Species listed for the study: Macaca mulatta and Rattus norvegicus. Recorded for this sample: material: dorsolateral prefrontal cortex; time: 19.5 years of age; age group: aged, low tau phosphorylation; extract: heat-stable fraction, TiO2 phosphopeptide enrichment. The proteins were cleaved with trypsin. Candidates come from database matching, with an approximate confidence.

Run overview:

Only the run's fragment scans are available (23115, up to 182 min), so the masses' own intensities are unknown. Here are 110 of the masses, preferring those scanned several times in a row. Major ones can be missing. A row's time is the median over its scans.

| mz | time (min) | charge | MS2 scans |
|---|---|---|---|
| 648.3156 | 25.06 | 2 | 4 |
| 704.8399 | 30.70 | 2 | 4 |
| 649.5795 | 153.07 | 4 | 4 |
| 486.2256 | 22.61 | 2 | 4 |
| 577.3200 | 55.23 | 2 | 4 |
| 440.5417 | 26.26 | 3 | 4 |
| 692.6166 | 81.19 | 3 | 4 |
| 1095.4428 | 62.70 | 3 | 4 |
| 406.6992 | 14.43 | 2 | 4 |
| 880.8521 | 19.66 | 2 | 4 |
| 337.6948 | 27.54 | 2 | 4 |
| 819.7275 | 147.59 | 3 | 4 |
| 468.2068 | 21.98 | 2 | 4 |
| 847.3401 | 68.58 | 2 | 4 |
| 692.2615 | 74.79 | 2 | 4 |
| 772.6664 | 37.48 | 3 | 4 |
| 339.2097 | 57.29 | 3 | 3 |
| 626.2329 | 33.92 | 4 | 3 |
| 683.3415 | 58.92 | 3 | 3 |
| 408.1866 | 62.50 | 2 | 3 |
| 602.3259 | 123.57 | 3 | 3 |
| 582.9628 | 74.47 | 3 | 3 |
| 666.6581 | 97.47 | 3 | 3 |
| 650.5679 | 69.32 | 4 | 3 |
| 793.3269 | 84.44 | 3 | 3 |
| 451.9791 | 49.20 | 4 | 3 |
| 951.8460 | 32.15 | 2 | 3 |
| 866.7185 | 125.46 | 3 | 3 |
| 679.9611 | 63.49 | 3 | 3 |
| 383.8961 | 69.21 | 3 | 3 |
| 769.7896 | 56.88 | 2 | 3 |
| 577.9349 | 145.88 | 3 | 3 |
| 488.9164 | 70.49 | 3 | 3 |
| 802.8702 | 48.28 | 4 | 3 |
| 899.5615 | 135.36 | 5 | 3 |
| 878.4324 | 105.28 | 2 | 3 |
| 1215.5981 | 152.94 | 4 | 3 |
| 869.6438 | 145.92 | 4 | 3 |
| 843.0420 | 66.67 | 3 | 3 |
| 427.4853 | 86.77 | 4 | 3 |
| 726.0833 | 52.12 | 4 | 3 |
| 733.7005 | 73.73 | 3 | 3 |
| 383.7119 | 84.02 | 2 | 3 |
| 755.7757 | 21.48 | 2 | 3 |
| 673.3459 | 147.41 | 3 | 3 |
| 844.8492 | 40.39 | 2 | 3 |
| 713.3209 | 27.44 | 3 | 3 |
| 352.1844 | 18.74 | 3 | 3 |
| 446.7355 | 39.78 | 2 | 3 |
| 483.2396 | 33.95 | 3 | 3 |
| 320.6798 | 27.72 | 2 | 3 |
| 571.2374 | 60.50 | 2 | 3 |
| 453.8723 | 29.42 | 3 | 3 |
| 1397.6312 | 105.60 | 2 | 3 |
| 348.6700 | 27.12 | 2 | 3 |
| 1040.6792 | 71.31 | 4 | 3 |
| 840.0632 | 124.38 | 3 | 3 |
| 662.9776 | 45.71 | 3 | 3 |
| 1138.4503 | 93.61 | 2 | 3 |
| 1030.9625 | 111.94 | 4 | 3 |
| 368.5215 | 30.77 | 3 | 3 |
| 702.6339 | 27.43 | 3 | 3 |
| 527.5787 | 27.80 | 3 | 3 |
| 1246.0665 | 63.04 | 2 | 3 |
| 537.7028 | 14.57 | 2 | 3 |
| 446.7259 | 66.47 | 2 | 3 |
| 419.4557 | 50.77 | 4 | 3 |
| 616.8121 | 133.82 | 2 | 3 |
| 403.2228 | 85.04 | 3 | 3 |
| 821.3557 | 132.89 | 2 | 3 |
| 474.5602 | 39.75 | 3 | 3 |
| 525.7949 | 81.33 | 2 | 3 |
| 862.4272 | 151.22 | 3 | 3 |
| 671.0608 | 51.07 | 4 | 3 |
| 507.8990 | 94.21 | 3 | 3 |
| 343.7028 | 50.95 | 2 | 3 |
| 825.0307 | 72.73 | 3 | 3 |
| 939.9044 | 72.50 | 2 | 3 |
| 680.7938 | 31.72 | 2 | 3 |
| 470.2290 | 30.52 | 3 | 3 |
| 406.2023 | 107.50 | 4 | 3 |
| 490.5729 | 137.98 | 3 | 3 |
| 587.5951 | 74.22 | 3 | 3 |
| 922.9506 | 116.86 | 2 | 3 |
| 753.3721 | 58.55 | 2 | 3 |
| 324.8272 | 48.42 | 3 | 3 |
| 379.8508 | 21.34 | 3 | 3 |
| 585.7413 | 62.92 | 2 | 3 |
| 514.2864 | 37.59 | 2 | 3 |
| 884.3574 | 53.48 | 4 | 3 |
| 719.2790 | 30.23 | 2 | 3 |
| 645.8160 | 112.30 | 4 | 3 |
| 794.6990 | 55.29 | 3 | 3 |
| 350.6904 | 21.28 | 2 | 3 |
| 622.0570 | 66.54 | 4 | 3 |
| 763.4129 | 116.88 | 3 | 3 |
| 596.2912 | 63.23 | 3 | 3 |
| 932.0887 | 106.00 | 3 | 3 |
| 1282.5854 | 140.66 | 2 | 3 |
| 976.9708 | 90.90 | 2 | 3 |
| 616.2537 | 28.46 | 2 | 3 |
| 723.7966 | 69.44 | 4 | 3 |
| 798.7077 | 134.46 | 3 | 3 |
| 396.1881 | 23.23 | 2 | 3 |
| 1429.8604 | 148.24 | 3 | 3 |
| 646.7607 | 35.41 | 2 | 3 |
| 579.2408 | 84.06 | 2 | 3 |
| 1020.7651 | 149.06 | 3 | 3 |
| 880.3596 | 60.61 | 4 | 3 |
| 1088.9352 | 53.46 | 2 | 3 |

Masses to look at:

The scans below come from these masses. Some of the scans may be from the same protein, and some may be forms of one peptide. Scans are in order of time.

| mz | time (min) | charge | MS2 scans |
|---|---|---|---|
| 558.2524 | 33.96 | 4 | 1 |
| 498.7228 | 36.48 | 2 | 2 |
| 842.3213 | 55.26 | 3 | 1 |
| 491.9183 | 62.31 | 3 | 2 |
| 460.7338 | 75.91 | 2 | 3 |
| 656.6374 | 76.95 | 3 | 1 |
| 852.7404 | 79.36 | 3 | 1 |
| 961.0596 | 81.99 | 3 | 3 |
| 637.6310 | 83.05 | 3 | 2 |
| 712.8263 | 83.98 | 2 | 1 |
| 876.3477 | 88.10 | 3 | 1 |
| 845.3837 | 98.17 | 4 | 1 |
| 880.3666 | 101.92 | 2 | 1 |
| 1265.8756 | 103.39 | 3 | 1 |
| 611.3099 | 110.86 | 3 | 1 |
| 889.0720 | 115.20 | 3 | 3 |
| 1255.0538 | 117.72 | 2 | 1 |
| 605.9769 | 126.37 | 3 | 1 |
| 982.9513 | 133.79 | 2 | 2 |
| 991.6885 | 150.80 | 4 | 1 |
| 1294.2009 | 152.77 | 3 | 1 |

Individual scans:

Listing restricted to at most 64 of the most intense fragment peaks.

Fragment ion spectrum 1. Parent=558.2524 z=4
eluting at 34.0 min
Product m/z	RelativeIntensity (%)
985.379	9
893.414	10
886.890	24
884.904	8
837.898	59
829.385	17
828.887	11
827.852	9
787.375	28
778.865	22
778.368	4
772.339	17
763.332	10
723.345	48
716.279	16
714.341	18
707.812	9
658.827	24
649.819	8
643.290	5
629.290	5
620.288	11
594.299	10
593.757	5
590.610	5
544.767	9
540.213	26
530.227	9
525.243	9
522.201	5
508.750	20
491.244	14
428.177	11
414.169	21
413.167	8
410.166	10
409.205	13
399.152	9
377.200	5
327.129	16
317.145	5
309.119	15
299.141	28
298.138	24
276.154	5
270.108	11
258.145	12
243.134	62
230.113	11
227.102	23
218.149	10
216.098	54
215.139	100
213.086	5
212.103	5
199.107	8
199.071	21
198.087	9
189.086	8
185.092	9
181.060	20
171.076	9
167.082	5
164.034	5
Hits:
1. IESQTQEEVRDS[Phospho]KENTEK, 99%
Peak labels: 276.154 y2; 377.200 y3; 491.244 y4; 620.288 y5; 593.757 y9++; 643.290 y10++; 707.812 y11++; 772.339 y12++; 886.890 y14++; 243.134 b2; 258.145 y2-H2O; 409.205 y7-H3PO4++; 544.767 y9-H3PO4++; 594.299 y10-H3PO4++; 658.827 y11-H3PO4++; 723.345 y12-H3PO4++; 763.332 y12-H2O++; 787.375 y13-H3PO4++; 827.852 y13-NH3++; 837.898 y14-H3PO4++; 215.139 a2; 198.087 internal SQ-H2O; 212.103 internal QT-H2O; 216.098 internal SQ; 230.113 internal QT; 317.145 internal SQT

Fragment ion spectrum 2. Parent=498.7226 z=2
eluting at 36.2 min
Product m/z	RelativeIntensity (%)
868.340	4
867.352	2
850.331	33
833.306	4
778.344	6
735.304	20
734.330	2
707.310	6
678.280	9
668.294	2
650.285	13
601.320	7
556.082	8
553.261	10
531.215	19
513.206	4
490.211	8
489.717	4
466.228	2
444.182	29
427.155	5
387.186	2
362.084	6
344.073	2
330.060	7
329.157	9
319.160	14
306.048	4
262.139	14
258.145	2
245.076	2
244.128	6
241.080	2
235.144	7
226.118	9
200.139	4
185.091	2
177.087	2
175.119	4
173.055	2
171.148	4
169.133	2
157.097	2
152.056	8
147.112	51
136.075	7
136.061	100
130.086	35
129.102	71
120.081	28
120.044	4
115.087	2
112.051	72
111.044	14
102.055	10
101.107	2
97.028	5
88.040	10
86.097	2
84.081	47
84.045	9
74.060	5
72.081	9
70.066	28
Hits:
1. RGDDSFGDK, 99%
Peak labels: 147.112 y1; 262.139 y2; 319.160 y3; 466.228 y4; 553.261 y5; 329.157 b3; 444.182 b4; 531.215 b5; 678.280 b6; 735.304 b7; 850.331 b8; 129.102 y1-H2O; 130.086 y1-NH3; 244.128 y2-H2O; 427.155 b4-NH3; 513.206 b5-H2O; 833.306 b8-NH3; 650.285 a6; 707.310 a7; 489.717 p-H2O++; 490.211 p-NH3++; 84.081 K-NH3 immonium; 88.040 D immonium; 101.107 K immonium; 120.081 F immonium

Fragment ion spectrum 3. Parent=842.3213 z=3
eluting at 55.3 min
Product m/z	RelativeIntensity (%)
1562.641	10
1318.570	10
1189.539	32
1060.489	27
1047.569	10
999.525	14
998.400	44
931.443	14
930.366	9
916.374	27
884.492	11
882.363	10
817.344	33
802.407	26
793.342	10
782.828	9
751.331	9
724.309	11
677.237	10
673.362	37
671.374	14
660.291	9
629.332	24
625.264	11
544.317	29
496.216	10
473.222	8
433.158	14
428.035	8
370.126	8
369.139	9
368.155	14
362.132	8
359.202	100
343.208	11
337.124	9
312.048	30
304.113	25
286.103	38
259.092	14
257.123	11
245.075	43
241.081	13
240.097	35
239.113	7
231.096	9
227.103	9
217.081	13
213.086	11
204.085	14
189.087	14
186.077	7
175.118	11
Hits:
1. STDEYS[Phospho]EADEEEEEEEGKPSR, 98%
Peak labels: 175.118 y1; 359.202 y3; 544.317 y5; 673.362 y6; 802.407 y7; 931.443 y8; 1060.489 y9; 1189.539 y10; 1318.570 y11; 724.309 y12++; 1562.641 y13; 817.344 y14++; 189.087 b2; 304.113 b3; 433.158 b4; 916.374 y16-H3PO4++; 286.103 b3-H2O; 217.081 internal TD; 231.096 internal EE-CO; 241.081 internal EE-H2O; 245.075 internal DE; 259.092 internal EE

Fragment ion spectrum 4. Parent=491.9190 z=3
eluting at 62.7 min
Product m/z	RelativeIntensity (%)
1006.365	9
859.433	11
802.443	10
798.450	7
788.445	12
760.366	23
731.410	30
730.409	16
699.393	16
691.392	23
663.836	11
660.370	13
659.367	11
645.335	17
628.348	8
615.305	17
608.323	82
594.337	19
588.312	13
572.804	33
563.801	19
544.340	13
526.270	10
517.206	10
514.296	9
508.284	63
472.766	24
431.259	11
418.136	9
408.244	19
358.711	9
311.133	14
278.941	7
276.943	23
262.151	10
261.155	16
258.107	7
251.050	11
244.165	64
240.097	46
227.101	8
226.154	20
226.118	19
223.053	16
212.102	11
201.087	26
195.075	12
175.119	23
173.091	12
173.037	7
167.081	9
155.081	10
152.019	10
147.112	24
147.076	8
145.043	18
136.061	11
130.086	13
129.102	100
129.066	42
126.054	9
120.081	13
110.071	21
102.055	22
Hits:
1. KDENKVDGMNVPK, 95%
Peak labels: 147.112 y1; 244.165 y2; 588.312 y5; 645.335 y6; 760.366 y7; 859.433 y8; 615.305 b5; 129.102 y1-H2O; 130.086 y1-NH3; 226.154 y2-H2O; 226.118 b2-H2O; 227.101 b2-NH3; 102.055 E immonium

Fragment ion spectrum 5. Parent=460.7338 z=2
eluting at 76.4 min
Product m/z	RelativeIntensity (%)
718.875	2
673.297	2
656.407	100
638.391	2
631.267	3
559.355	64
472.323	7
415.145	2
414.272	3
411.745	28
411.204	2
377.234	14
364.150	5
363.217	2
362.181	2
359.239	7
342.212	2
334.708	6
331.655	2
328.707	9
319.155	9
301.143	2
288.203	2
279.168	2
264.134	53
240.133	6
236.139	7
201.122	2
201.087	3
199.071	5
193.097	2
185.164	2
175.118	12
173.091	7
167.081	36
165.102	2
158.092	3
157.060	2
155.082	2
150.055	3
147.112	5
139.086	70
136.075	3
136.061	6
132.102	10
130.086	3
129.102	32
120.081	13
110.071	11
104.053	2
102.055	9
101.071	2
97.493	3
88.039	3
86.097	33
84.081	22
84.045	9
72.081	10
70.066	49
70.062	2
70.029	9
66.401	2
Hits: unknown

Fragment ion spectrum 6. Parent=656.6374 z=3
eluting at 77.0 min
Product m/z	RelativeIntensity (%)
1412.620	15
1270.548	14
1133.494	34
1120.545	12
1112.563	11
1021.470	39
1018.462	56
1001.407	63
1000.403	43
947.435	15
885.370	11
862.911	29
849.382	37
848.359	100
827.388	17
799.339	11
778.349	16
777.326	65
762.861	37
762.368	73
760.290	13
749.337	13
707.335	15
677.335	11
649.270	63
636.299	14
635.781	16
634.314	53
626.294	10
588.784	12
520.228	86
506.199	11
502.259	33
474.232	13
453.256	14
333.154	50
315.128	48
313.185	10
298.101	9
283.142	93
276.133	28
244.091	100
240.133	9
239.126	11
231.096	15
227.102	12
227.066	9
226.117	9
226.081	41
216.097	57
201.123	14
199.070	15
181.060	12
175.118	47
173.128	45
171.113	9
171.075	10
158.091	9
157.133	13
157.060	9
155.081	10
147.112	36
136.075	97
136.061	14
Hits:
1. NEAIQAAHDAVAQEGQC[Carbamidomethyl]R, 99%
Peak labels: 175.118 y1; 520.228 y4; 649.270 y5; 777.326 y6; 848.359 y7; 947.435 y8; 1018.462 y9; 1133.494 y10; 1270.548 y11; 635.781 y11++; 1412.620 y13; 827.388 y15++; 862.911 y16++; 244.091 b2; 315.128 b3; 1021.470 b10; 158.091 y1-NH3; 226.081 b2-H2O; 227.066 b2-NH3; 298.101 b3-NH3; 216.097 a2; 171.113 internal AV; 313.185 internal AIQ

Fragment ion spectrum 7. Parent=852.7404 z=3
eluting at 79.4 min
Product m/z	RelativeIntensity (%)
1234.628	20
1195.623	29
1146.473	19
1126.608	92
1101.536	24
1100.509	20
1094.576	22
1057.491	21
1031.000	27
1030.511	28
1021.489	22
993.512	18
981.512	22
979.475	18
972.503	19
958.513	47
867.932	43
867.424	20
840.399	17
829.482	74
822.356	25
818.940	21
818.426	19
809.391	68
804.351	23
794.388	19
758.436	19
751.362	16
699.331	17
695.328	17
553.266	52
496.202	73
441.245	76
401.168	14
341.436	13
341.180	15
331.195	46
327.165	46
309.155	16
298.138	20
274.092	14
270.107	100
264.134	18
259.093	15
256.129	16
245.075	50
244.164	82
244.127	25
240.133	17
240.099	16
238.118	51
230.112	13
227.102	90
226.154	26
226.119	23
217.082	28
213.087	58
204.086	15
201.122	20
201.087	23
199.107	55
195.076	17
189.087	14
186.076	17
Hits:
1. GPDPEPTQPGASKS[Phospho]PAEAATALASPK at M+1, 80%
2. GPDPEPTQPGAS[Phospho]KSPAEAATALASPK at M+1, 10%
Peak labels (best match): 244.164 y2; 331.195 y3; 758.436 y8; 829.482 y9; 958.513 y10; 1126.608 y12; 867.424 y18++; 1030.511 y21++; 270.107 b3; 496.202 b5; 822.356 b8; 226.154 y2-H2O; 1195.623 y13-H3PO4; 818.426 y18-H3PO4++; 981.512 y21-H3PO4++; 1021.489 y21-H2O++; 1094.576 y23-H3PO4++; 804.351 b8-H2O; 226.119 internal PGA; 238.118 internal ASP-H2O; 244.127 internal AAT; 256.129 internal ASP; 298.138 internal PAE; 309.155 internal PTQ-H2O; 327.165 internal PTQ; 441.245 internal PGASK; 867.932 y18++ iso1

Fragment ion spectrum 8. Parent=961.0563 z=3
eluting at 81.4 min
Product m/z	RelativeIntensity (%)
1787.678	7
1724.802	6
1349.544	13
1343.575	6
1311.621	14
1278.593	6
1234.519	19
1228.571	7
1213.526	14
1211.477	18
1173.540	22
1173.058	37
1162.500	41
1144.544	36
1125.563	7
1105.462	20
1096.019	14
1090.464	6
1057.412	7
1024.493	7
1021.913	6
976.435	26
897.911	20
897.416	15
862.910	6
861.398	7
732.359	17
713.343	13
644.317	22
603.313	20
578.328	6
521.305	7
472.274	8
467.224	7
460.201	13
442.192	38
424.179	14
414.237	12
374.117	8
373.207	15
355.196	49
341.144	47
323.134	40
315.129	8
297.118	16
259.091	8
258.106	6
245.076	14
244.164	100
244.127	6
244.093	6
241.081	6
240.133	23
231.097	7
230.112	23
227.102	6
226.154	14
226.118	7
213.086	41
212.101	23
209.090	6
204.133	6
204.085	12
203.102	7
Hits:
1. ETQTPLATHQS[Phospho]EEDEEDEEMVEPK, 65%
2. ETQTPLAT[Phospho]HQSEEDEEDEEMVEPK, 35%
Peak labels (best match): 244.164 y2; 373.207 y3; 472.274 y4; 603.313 y5; 732.359 y6; 861.398 y7; 976.435 y8; 1105.462 y9; 1234.519 y10; 1349.544 y11; 1211.477 y20++; 231.097 b2; 460.201 b4; 226.154 y2-H2O; 355.196 y3-H2O; 1021.913 y17-H3PO4++; 1057.412 y18-H3PO4++; 1162.500 y20-H3PO4++; 213.086 b2-H2O; 341.144 b3-H2O; 442.192 b4-H2O; 203.102 a2; 209.090 internal EP-H2O; 212.101 internal TQ-H2O; 227.102 internal EP; 230.112 internal TQ; 241.081 internal EE-H2O; 245.076 internal ED; 259.091 internal EE; 374.117 internal EED

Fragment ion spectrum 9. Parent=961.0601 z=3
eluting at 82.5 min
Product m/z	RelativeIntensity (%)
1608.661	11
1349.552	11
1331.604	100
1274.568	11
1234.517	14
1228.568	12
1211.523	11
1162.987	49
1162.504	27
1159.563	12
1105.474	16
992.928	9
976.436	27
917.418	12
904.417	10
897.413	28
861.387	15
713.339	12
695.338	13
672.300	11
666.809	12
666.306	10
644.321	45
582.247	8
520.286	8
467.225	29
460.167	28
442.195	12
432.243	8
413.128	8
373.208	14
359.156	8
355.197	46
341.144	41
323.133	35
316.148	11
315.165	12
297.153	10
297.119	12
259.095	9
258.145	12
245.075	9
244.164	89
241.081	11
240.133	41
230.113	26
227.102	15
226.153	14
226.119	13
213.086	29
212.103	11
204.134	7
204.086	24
Hits:
1. ETQTPLATHQS[Phospho]EEDEEDEEMVEPK, 50%
2. ETQTPLAT[Phospho]HQSEEDEEDEEMVEPK, 30%
3. ETQT[Phospho]PLATHQSEEDEEDEEMVEPK, 5%
Peak labels (best match): 244.164 y2; 373.208 y3; 861.387 y7; 976.436 y8; 1105.474 y9; 1234.517 y10; 1349.552 y11; 359.156 b3; 226.153 y2-H2O; 355.197 y3-H2O; 1162.504 y20-H3PO4++; 213.086 b2-H2O; 341.144 b3-H2O; 442.195 b4-H2O; 520.286 internal PLATH

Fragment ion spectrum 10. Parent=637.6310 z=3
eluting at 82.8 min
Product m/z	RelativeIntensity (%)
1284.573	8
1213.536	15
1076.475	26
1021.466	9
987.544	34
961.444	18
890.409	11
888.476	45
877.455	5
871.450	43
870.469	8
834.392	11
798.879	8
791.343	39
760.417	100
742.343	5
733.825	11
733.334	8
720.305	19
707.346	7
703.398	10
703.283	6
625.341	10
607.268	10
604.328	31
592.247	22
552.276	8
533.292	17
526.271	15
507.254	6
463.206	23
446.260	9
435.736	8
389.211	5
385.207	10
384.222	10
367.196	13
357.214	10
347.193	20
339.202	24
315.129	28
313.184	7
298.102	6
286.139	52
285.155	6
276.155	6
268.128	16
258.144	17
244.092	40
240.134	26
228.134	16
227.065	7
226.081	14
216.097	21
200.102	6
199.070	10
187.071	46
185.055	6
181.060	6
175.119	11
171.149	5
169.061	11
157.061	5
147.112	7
Against scan 6, the neutral mass is about 57.02 Da lighter. The peaks in common include that scan's b2, b3, b10 and y1. Shifted by that mass: scan 6's y4 to 463.206, y5 to 592.247, y6 to 720.305, y7 to 791.343, y8 to 890.409.
Hits:
1. NEAIQAAHDAVAQEGQCR, 99%
Peak labels: 175.119 y1; 463.206 y4; 592.247 y5; 720.305 y6; 791.343 y7; 890.409 y8; 961.444 y9; 1076.475 y10; 1213.536 y11; 607.268 y11++; 1284.573 y12; 742.343 y14++; 798.879 y15++; 834.392 y16++; 244.092 b2; 315.129 b3; 1021.466 b10; 703.283 y6-NH3; 733.334 y14-H2O++; 733.825 y14-NH3++; 226.081 b2-H2O; 227.065 b2-NH3; 298.102 b3-NH3; 216.097 a2; 286.139 internal DAV; 313.184 internal AIQ; 384.222 internal AIQA

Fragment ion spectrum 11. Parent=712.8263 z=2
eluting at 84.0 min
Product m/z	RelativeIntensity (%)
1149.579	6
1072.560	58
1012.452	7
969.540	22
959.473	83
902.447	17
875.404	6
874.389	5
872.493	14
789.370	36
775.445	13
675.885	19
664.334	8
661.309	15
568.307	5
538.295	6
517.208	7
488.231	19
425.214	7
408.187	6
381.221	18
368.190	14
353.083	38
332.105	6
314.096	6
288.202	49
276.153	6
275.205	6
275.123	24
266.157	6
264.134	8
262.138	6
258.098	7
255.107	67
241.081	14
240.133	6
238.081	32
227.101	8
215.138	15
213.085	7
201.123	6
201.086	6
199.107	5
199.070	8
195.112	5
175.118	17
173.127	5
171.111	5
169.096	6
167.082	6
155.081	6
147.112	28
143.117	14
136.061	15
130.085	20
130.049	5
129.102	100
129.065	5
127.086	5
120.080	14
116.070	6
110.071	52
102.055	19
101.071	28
Hits:
1. S[Phospho]GQLGIQEEDLR, 99%
Peak labels: 175.118 y1; 288.202 y2; 661.309 y5; 789.370 y6; 902.447 y7; 959.473 y8; 1072.560 y9; 353.083 b3; 255.107 b3-H3PO4; 368.190 b4-H3PO4; 425.214 b5-H3PO4; 538.295 b6-H3PO4; 101.071 Q immonium; 102.055 E immonium

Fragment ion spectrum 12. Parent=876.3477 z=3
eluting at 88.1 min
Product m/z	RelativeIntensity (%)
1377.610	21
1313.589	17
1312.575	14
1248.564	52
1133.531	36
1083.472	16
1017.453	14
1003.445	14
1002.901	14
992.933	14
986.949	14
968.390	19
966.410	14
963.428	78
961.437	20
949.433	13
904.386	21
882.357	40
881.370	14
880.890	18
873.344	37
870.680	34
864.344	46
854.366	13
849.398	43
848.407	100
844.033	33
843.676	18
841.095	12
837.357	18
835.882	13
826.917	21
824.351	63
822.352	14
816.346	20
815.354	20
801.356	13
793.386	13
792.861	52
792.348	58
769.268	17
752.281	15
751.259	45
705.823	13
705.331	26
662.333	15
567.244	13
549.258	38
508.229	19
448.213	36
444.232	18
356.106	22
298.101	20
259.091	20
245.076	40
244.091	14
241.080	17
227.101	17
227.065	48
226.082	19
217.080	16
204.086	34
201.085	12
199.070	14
Hits:
1. ENGDESHLPERDS[Phospho]LSEEDWM[Oxidation]R, 65%
2. ENGDESHLPERDSLS[Phospho]EEDWM[Oxidation]R, 20%
Peak labels (best match): 508.229 y3; 968.390 y7; 873.344 y13++; 244.091 b2; 769.268 b7; 882.357 b8; 1002.901 b17++; 444.232 y3-CH4SO; 824.351 y13-H3PO4++; 880.890 y14-H3PO4++; 949.433 y15-H3PO4++; 992.933 y16-H3PO4++; 226.082 b2-H2O; 227.065 b2-NH3; 751.259 b7-H2O; 864.344 b8-H2O; 854.366 a8; 843.676 p-H3PO4+++; 870.680 p-NH3+++

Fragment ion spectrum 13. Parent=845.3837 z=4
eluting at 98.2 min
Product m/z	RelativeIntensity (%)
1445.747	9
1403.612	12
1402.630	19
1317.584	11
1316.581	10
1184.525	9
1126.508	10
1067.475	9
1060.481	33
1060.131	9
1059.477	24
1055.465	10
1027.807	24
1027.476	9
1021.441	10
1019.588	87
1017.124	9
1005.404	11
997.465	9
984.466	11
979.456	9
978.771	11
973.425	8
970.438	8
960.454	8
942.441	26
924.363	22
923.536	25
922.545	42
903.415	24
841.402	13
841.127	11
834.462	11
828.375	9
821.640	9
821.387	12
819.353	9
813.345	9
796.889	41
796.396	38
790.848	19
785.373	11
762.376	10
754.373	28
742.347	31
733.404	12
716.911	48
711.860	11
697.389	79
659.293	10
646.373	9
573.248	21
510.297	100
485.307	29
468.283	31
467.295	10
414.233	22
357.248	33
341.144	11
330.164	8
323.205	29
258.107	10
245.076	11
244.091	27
Hits:
1. SLENETLNKEEDC[Carbamidomethyl]HS[Phospho]PTS[Phospho]KPPKPDQPLK, 40%
2. SLENETLNKEEDC[Carbamidomethyl]HS[Phospho]PT[Phospho]SKPPKPDQPLK, 30%
3. SLENETLNKEEDC[Carbamidomethyl]HSPT[Phospho]S[Phospho]KPPKPDQPLK, 15%
4. SLENET[Phospho]LNKEEDC[Carbamidomethyl]HS[Phospho]PTSKPPKPDQPLK, 5%
Peak labels (best match): 357.248 y3; 485.307 y4; 697.389 y6; 922.545 y8; 1019.588 y9; 510.297 y9++; 1403.612 y23++; 1017.124 y25+++; 1060.131 y26+++; 330.164 b3; 573.248 b5; 1402.630 b12; 467.295 y4-H2O; 468.283 y4-NH3; 997.465 y17-H3PO4++; 1126.508 y19-H3PO4++; 841.127 p-NH3++++; 323.205 internal KPP; 341.144 internal PDQ

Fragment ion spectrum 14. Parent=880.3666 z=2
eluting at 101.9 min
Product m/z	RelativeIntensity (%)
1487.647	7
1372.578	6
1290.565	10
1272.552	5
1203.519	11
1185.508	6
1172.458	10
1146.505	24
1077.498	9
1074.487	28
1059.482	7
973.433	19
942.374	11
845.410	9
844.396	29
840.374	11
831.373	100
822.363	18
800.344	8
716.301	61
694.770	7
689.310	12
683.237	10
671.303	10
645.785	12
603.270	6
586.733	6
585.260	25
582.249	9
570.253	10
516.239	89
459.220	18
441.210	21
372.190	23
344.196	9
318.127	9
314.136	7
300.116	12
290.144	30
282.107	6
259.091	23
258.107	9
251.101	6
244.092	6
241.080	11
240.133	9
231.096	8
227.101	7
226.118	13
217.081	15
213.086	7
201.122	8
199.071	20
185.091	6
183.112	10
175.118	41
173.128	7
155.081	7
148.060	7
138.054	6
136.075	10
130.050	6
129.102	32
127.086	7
Hits:
1. [Gln->pyro-Glu]-QFLSETEKMS[Phospho]PEDR, 99%
Peak labels: 175.118 y1; 290.144 y2; 516.239 y4; 683.237 y5; 942.374 y7; 1172.458 y9; 586.733 y9++; 694.770 y11++; 372.190 b3; 459.220 b4; 689.310 b6; 585.260 y5-H3PO4; 716.301 y6-H3PO4; 844.396 y7-H3PO4; 973.433 y8-H3PO4; 1074.487 y9-H3PO4; 1203.519 y10-H3PO4; 1290.565 y11-H3PO4; 645.785 y11-H3PO4++; 441.210 b4-H2O; 570.253 b5-H2O; 671.303 b6-H2O; 800.344 b7-H2O; 1059.482 b9-H2O; 1146.505 b10-H3PO4; 344.196 a3; 831.373 p-H3PO4++; 173.128 internal LS-CO; 183.112 internal LS-H2O; 199.071 internal SE-H2O; 201.122 internal LS; 213.086 internal ET-H2O; 217.081 internal SE; 227.101 internal PE; 231.096 internal ET; 300.116 internal SET-H2O; 318.127 internal SET

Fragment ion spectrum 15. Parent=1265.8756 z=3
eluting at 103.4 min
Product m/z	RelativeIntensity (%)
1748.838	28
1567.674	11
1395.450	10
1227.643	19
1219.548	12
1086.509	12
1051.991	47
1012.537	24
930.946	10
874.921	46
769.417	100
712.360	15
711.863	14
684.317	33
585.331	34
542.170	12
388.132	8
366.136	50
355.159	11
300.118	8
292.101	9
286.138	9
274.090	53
Hits:
1. VADSSSFDEDSSDALS[Phospho]PEQPASHESQGSVPSPLEAR, 45%
2. other, 55%
Peak labels: 585.331 y5; 769.417 y7; 1012.537 y10; 1227.643 y12; 1748.838 y17; 874.921 y17++; 1051.991 y20++; 286.138 b3; 1086.509 y21-H3PO4++; 355.159 b4-H2O

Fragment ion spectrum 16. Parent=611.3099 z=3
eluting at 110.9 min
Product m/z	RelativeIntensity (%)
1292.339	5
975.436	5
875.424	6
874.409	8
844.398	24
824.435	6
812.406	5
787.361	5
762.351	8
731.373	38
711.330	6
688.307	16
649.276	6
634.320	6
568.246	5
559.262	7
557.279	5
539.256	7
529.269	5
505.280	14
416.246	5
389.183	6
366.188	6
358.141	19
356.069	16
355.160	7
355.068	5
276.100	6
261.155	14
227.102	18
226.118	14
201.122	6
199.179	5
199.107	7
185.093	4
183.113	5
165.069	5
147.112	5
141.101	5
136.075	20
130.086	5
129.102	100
Hits:
1. M[Oxidation]QLKPMEINPEMLNK, 99%
Peak labels: 147.112 y1; 261.155 y2; 505.280 y4; 634.320 y5; 731.373 y6; 366.188 y6++; 276.100 b2; 389.183 b3; 874.409 b7; 129.102 y1-H2O; 130.086 y1-NH3; 358.141 internal PME

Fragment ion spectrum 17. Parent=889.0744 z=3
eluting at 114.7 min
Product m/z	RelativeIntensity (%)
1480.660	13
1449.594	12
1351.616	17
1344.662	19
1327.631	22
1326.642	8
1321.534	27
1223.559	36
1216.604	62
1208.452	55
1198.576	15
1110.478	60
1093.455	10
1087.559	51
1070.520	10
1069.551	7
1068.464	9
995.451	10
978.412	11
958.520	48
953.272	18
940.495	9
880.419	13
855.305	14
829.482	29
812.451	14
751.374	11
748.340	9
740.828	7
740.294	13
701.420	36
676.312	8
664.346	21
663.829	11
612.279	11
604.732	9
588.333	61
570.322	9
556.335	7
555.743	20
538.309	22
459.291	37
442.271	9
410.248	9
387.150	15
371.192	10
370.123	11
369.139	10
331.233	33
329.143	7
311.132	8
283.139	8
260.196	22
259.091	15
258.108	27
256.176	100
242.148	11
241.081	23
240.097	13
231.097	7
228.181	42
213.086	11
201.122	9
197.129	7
Hits:
1. RVPGQGS[Phospho]SEDDLQEEEQIEQAIK, 75%
2. RVPGQGSS[Phospho]EDDLQEEEQIEQAIK, 25%
Peak labels (best match): 260.196 y2; 331.233 y3; 459.291 y4; 588.333 y5; 701.420 y6; 829.482 y7; 958.520 y8; 1087.559 y9; 1216.604 y10; 1344.662 y11; 256.176 b2; 410.248 b4; 538.309 b5; 978.412 b9; 1208.452 b11; 604.732 b11++; 1321.534 b12; 1449.594 b13; 442.271 y4-NH3; 570.322 y5-H2O; 812.451 y7-NH3; 1069.551 y9-H2O; 1070.520 y9-NH3; 1326.642 y11-H2O; 1327.631 y11-NH3; 663.829 y11-H2O++; 664.346 b7-H3PO4; 751.374 b8-H3PO4; 880.419 b9-H3PO4; 995.451 b10-H3PO4; 1110.478 b11-H3PO4; 555.743 b11-H3PO4++; 1223.559 b12-H3PO4; 612.279 b12-H3PO4++; 1351.616 b13-H3PO4; 676.312 b13-H3PO4++; 1480.660 b14-H3PO4; 740.828 b14-H3PO4++; 228.181 a2; 197.129 internal VP; 231.097 internal EE-CO; 240.097 internal QE-H2O; 241.081 internal EE-H2O; 242.148 internal LQ; 258.108 internal QE; 259.091 internal EE; 283.139 internal PGQ; 311.132 internal EQA-H2O; 329.143 internal EQA; 369.139 internal QEE-H2O; 371.192 internal LQE; 387.150 internal QEE

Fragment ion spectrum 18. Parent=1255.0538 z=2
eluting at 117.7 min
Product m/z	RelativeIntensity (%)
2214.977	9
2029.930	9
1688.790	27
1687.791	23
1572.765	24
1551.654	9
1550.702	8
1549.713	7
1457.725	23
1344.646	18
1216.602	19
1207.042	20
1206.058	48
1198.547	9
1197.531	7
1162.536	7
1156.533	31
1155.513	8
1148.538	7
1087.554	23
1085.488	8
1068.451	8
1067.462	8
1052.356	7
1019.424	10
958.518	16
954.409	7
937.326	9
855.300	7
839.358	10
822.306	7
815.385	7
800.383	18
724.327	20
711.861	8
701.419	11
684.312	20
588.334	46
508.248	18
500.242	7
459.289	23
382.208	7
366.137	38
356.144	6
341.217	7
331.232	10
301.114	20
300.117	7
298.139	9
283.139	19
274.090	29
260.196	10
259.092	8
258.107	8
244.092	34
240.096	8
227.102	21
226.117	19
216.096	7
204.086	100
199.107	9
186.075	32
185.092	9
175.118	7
Hits:
1. VPGQGS[Phospho]SEDDLQEEEQIEQAIK, 70%
2. VPGQGSS[Phospho]EDDLQEEEQIEQAIK, 25%
Peak labels (best match): 260.196 y2; 331.232 y3; 459.289 y4; 588.334 y5; 701.419 y6; 958.518 y8; 1087.554 y9; 1216.602 y10; 1344.646 y11; 1457.725 y12; 1572.765 y13; 1687.791 y14; 382.208 b4; 822.306 b8; 937.326 b9; 1052.356 b10; 2029.930 y18-H3PO4; 2214.977 y20-H3PO4; 1156.533 y21-H3PO4++; 508.248 b6-H3PO4; 724.327 b8-H3PO4; 839.358 b9-H3PO4; 1067.462 b11-H3PO4; 1206.058 p-H3PO4++; 240.096 internal QE-H2O; 258.107 internal QE; 259.092 internal EE; 283.139 internal PGQ; 1688.790 y14 iso1

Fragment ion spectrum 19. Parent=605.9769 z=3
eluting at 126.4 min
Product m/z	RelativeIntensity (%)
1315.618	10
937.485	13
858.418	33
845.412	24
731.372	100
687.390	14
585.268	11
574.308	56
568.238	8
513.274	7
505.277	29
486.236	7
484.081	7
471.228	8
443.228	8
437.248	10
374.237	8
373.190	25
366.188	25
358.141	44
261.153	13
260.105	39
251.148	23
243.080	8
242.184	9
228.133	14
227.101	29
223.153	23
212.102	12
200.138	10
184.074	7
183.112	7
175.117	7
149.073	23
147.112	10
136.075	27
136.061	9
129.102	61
Compared with scan 16, the neutral mass is about 16.00 Da lighter. Shared peaks include that scan's y1, y2, y4, y6 and y6++. Moved by the same mass: that scan's b2 to 260.105, b3 to 373.190, b7 to 858.418.
Hits:
1. MQLKPMEINPEMLNK, 99%
Peak labels: 147.112 y1; 261.153 y2; 374.237 y3; 505.277 y4; 731.372 y6; 366.188 y6++; 845.412 y7; 1315.618 y11; 260.105 b2; 373.190 b3; 251.148 b4++; 858.418 b7; 129.102 y1-H2O; 243.080 b2-NH3; 200.138 internal IN-CO; 212.102 internal NP; 227.101 internal PE; 228.133 internal IN; 242.184 internal LK; 358.141 internal PME; 471.228 internal PMEI; 486.236 internal KPME; 585.268 internal PMEIN

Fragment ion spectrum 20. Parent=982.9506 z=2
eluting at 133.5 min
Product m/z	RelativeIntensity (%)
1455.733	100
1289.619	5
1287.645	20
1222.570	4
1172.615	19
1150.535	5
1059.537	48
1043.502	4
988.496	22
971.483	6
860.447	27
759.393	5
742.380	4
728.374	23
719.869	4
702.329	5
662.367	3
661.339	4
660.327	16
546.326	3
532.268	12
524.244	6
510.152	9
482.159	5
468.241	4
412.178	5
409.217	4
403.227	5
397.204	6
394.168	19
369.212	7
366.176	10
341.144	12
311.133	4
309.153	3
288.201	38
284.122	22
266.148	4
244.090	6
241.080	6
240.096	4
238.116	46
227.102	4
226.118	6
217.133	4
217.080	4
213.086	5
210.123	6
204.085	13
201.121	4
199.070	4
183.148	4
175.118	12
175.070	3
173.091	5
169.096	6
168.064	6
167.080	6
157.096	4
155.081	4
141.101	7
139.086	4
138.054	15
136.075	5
Hits:
1. SSS[Phospho]PAPADIAQTVQEDLR, 95%
Peak labels: 175.118 y1; 288.201 y2; 403.227 y3; 532.268 y4; 660.327 y5; 759.393 y6; 860.447 y7; 988.496 y8; 1059.537 y9; 1172.615 y10; 1287.645 y11; 1455.733 y13; 728.374 y13++; 175.070 b2; 510.152 b5; 244.090 b3-H3PO4; 341.144 b4-H3PO4; 412.178 b5-H3PO4; 482.159 a5; 141.101 internal PA-CO; 169.096 internal PA; 201.121 internal TV; 266.148 internal PAP; 284.122 internal PAD; 397.204 internal PADI; 468.241 internal PADIA

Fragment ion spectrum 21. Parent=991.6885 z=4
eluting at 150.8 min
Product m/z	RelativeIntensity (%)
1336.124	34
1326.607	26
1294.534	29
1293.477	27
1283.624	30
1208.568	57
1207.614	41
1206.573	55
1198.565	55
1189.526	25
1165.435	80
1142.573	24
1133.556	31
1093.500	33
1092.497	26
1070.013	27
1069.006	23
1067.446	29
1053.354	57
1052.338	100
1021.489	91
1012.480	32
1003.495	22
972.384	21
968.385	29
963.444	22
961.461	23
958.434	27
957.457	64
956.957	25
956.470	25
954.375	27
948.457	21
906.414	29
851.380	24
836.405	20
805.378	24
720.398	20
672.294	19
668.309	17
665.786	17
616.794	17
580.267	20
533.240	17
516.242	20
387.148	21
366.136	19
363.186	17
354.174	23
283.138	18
Hits:
1. VPGQGS[Phospho]SEDDLQEEEQIEQAIKEHLNQGSSQETDK at M+1, 25%
2. VPGQGSS[Phospho]EDDLQEEEQIEQAIKEHLNQGSSQETDK at M+1, 25%
3. other, 50%
Peak labels (best match): 363.186 y3; 851.380 y8; 1206.573 y11; 956.957 y17++; 1021.489 y18++; 1052.338 b10; 1165.435 b11; 1293.477 b12; 1189.526 y11-NH3; 1326.607 y12-NH3; 948.457 y17-NH3++; 1012.480 y18-H2O++; 1133.556 y20-NH3++; 954.375 b10-H3PO4; 1067.446 b11-H3PO4; 283.138 internal PGQ; 387.148 internal QEE; 957.457 y17++ iso1

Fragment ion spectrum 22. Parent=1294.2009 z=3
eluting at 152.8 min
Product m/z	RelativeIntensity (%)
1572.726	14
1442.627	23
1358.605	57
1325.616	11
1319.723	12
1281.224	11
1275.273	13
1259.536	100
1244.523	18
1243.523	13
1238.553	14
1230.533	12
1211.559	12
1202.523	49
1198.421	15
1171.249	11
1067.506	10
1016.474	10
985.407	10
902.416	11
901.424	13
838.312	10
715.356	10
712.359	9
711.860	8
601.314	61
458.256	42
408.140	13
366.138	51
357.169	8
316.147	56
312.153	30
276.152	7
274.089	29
Hits:
1. LY[Phospho]T[Phospho]DDEDDIYKANNIAYEDVVGGEDWNPVEEK at M+2, 35%
2. LYT[Phospho]DDEDDIY[Phospho]KANNIAYEDVVGGEDWNPVEEK at M+2, 20%
3. LY[Phospho]TDDEDDIY[Phospho]KANNIAYEDVVGGEDWNPVEEK at M+2, 10%
4. LYT[Phospho]DDEDDIYKANNIAY[Phospho]EDVVGGEDWNPVEEK at M+2, 5%
5. other, 30%
Peak labels (best match): 276.152 y2; 601.314 y5; 715.356 y6; 901.424 y7; 1016.474 y8; 1202.523 y10; 1259.536 y11; 1358.605 y12; 1572.726 y14; 1238.553 y22++; 408.140 internal YED

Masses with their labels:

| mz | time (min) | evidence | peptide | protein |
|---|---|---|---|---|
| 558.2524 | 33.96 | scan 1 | IESQTQEEVRDS[Phospho]KENTEK | SCG2 |
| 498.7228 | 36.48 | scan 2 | RGDDSFGDK | EIF4B |
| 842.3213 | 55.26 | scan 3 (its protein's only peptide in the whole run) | STDEYS[Phospho]EADEEEEEEEGKPSR | RSF1 (rests on one peptide) |
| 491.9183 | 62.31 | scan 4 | KDENKVDGMNVPK | EIF4B |
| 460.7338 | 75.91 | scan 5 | no label | - |
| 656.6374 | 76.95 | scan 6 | NEAIQAAHDAVAQEGQC[Carbamidomethyl]R | UCHL1 |
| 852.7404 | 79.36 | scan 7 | GPDPEPTQPGASKS[Phospho]PAEAATALASPK at M+1 (site uncertain) | NCAM1 |
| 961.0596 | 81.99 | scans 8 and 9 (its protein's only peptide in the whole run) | ETQTPLATHQS[Phospho]EEDEEDEEMVEPK (site uncertain) | DYNC1I1 (rests on one peptide) |
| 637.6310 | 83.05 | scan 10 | NEAIQAAHDAVAQEGQCR | UCHL1 |
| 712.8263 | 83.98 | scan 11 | S[Phospho]GQLGIQEEDLR | SCG2 |
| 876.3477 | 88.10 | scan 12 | ENGDESHLPERDS[Phospho]LSEEDWM[Oxidation]R (site uncertain) | SCG2 |
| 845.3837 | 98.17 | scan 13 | SLENETLNKEEDC[Carbamidomethyl]HS[Phospho]PTS[Phospho]KPPKPDQPLK (site uncertain) | EIF4B |
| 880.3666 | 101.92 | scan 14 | [Gln->pyro-Glu]-QFLSETEKMS[Phospho]PEDR | UCHL1 |
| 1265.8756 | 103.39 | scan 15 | VADSSSFDEDSSDALS[Phospho]PEQPASHESQGSVPSPLEAR (only a guess) | MRTFA, if the peptide is right |
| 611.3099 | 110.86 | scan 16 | M[Oxidation]QLKPMEINPEMLNK | UCHL1 |
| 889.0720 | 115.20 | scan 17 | RVPGQGS[Phospho]SEDDLQEEEQIEQAIK (site uncertain) | SCG2 |
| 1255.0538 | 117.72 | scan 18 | VPGQGS[Phospho]SEDDLQEEEQIEQAIK (site uncertain) | SCG2 |
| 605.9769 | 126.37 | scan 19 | MQLKPMEINPEMLNK | UCHL1 |
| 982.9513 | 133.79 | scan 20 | SSS[Phospho]PAPADIAQTVQEDLR | G3BP1 |
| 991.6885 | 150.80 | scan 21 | VPGQGS[Phospho]SEDDLQEEEQIEQAIKEHLNQGSSQETDK at M+1 (only a guess) | SCG2, if the peptide is right |
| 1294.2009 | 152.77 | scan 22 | LY[Phospho]T[Phospho]DDEDDIYKANNIAYEDVVGGEDWNPVEEK at M+2 (only a guess) | SCG2, if the peptide is right |

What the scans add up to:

- Scans 1, 11, 12, 17 and 18: 5 peptides of Secretogranin-2 (SCG2, F6ZTY9). These scans cover residues 92-112, 257-274, 285-296 and 526-548 of its 617 residues. Scans 21 and 22 may belong here too.
- Scans 2, 4 and 13: 3 peptides of Eukaryotic translation initiation factor 4B (EIF4B, I0FPS4). These scans cover residues 215-223, 446-473 and 526-538 of its 612 residues.
- Scans 6, 10, 14, 16 and 19: 3 peptides of Ubiquitin carboxyl-terminal hydrolase (UCHL1, A0A1D5RBB0). These scans cover residues 121-135, 236-249 and 256-273 of its 343 residues.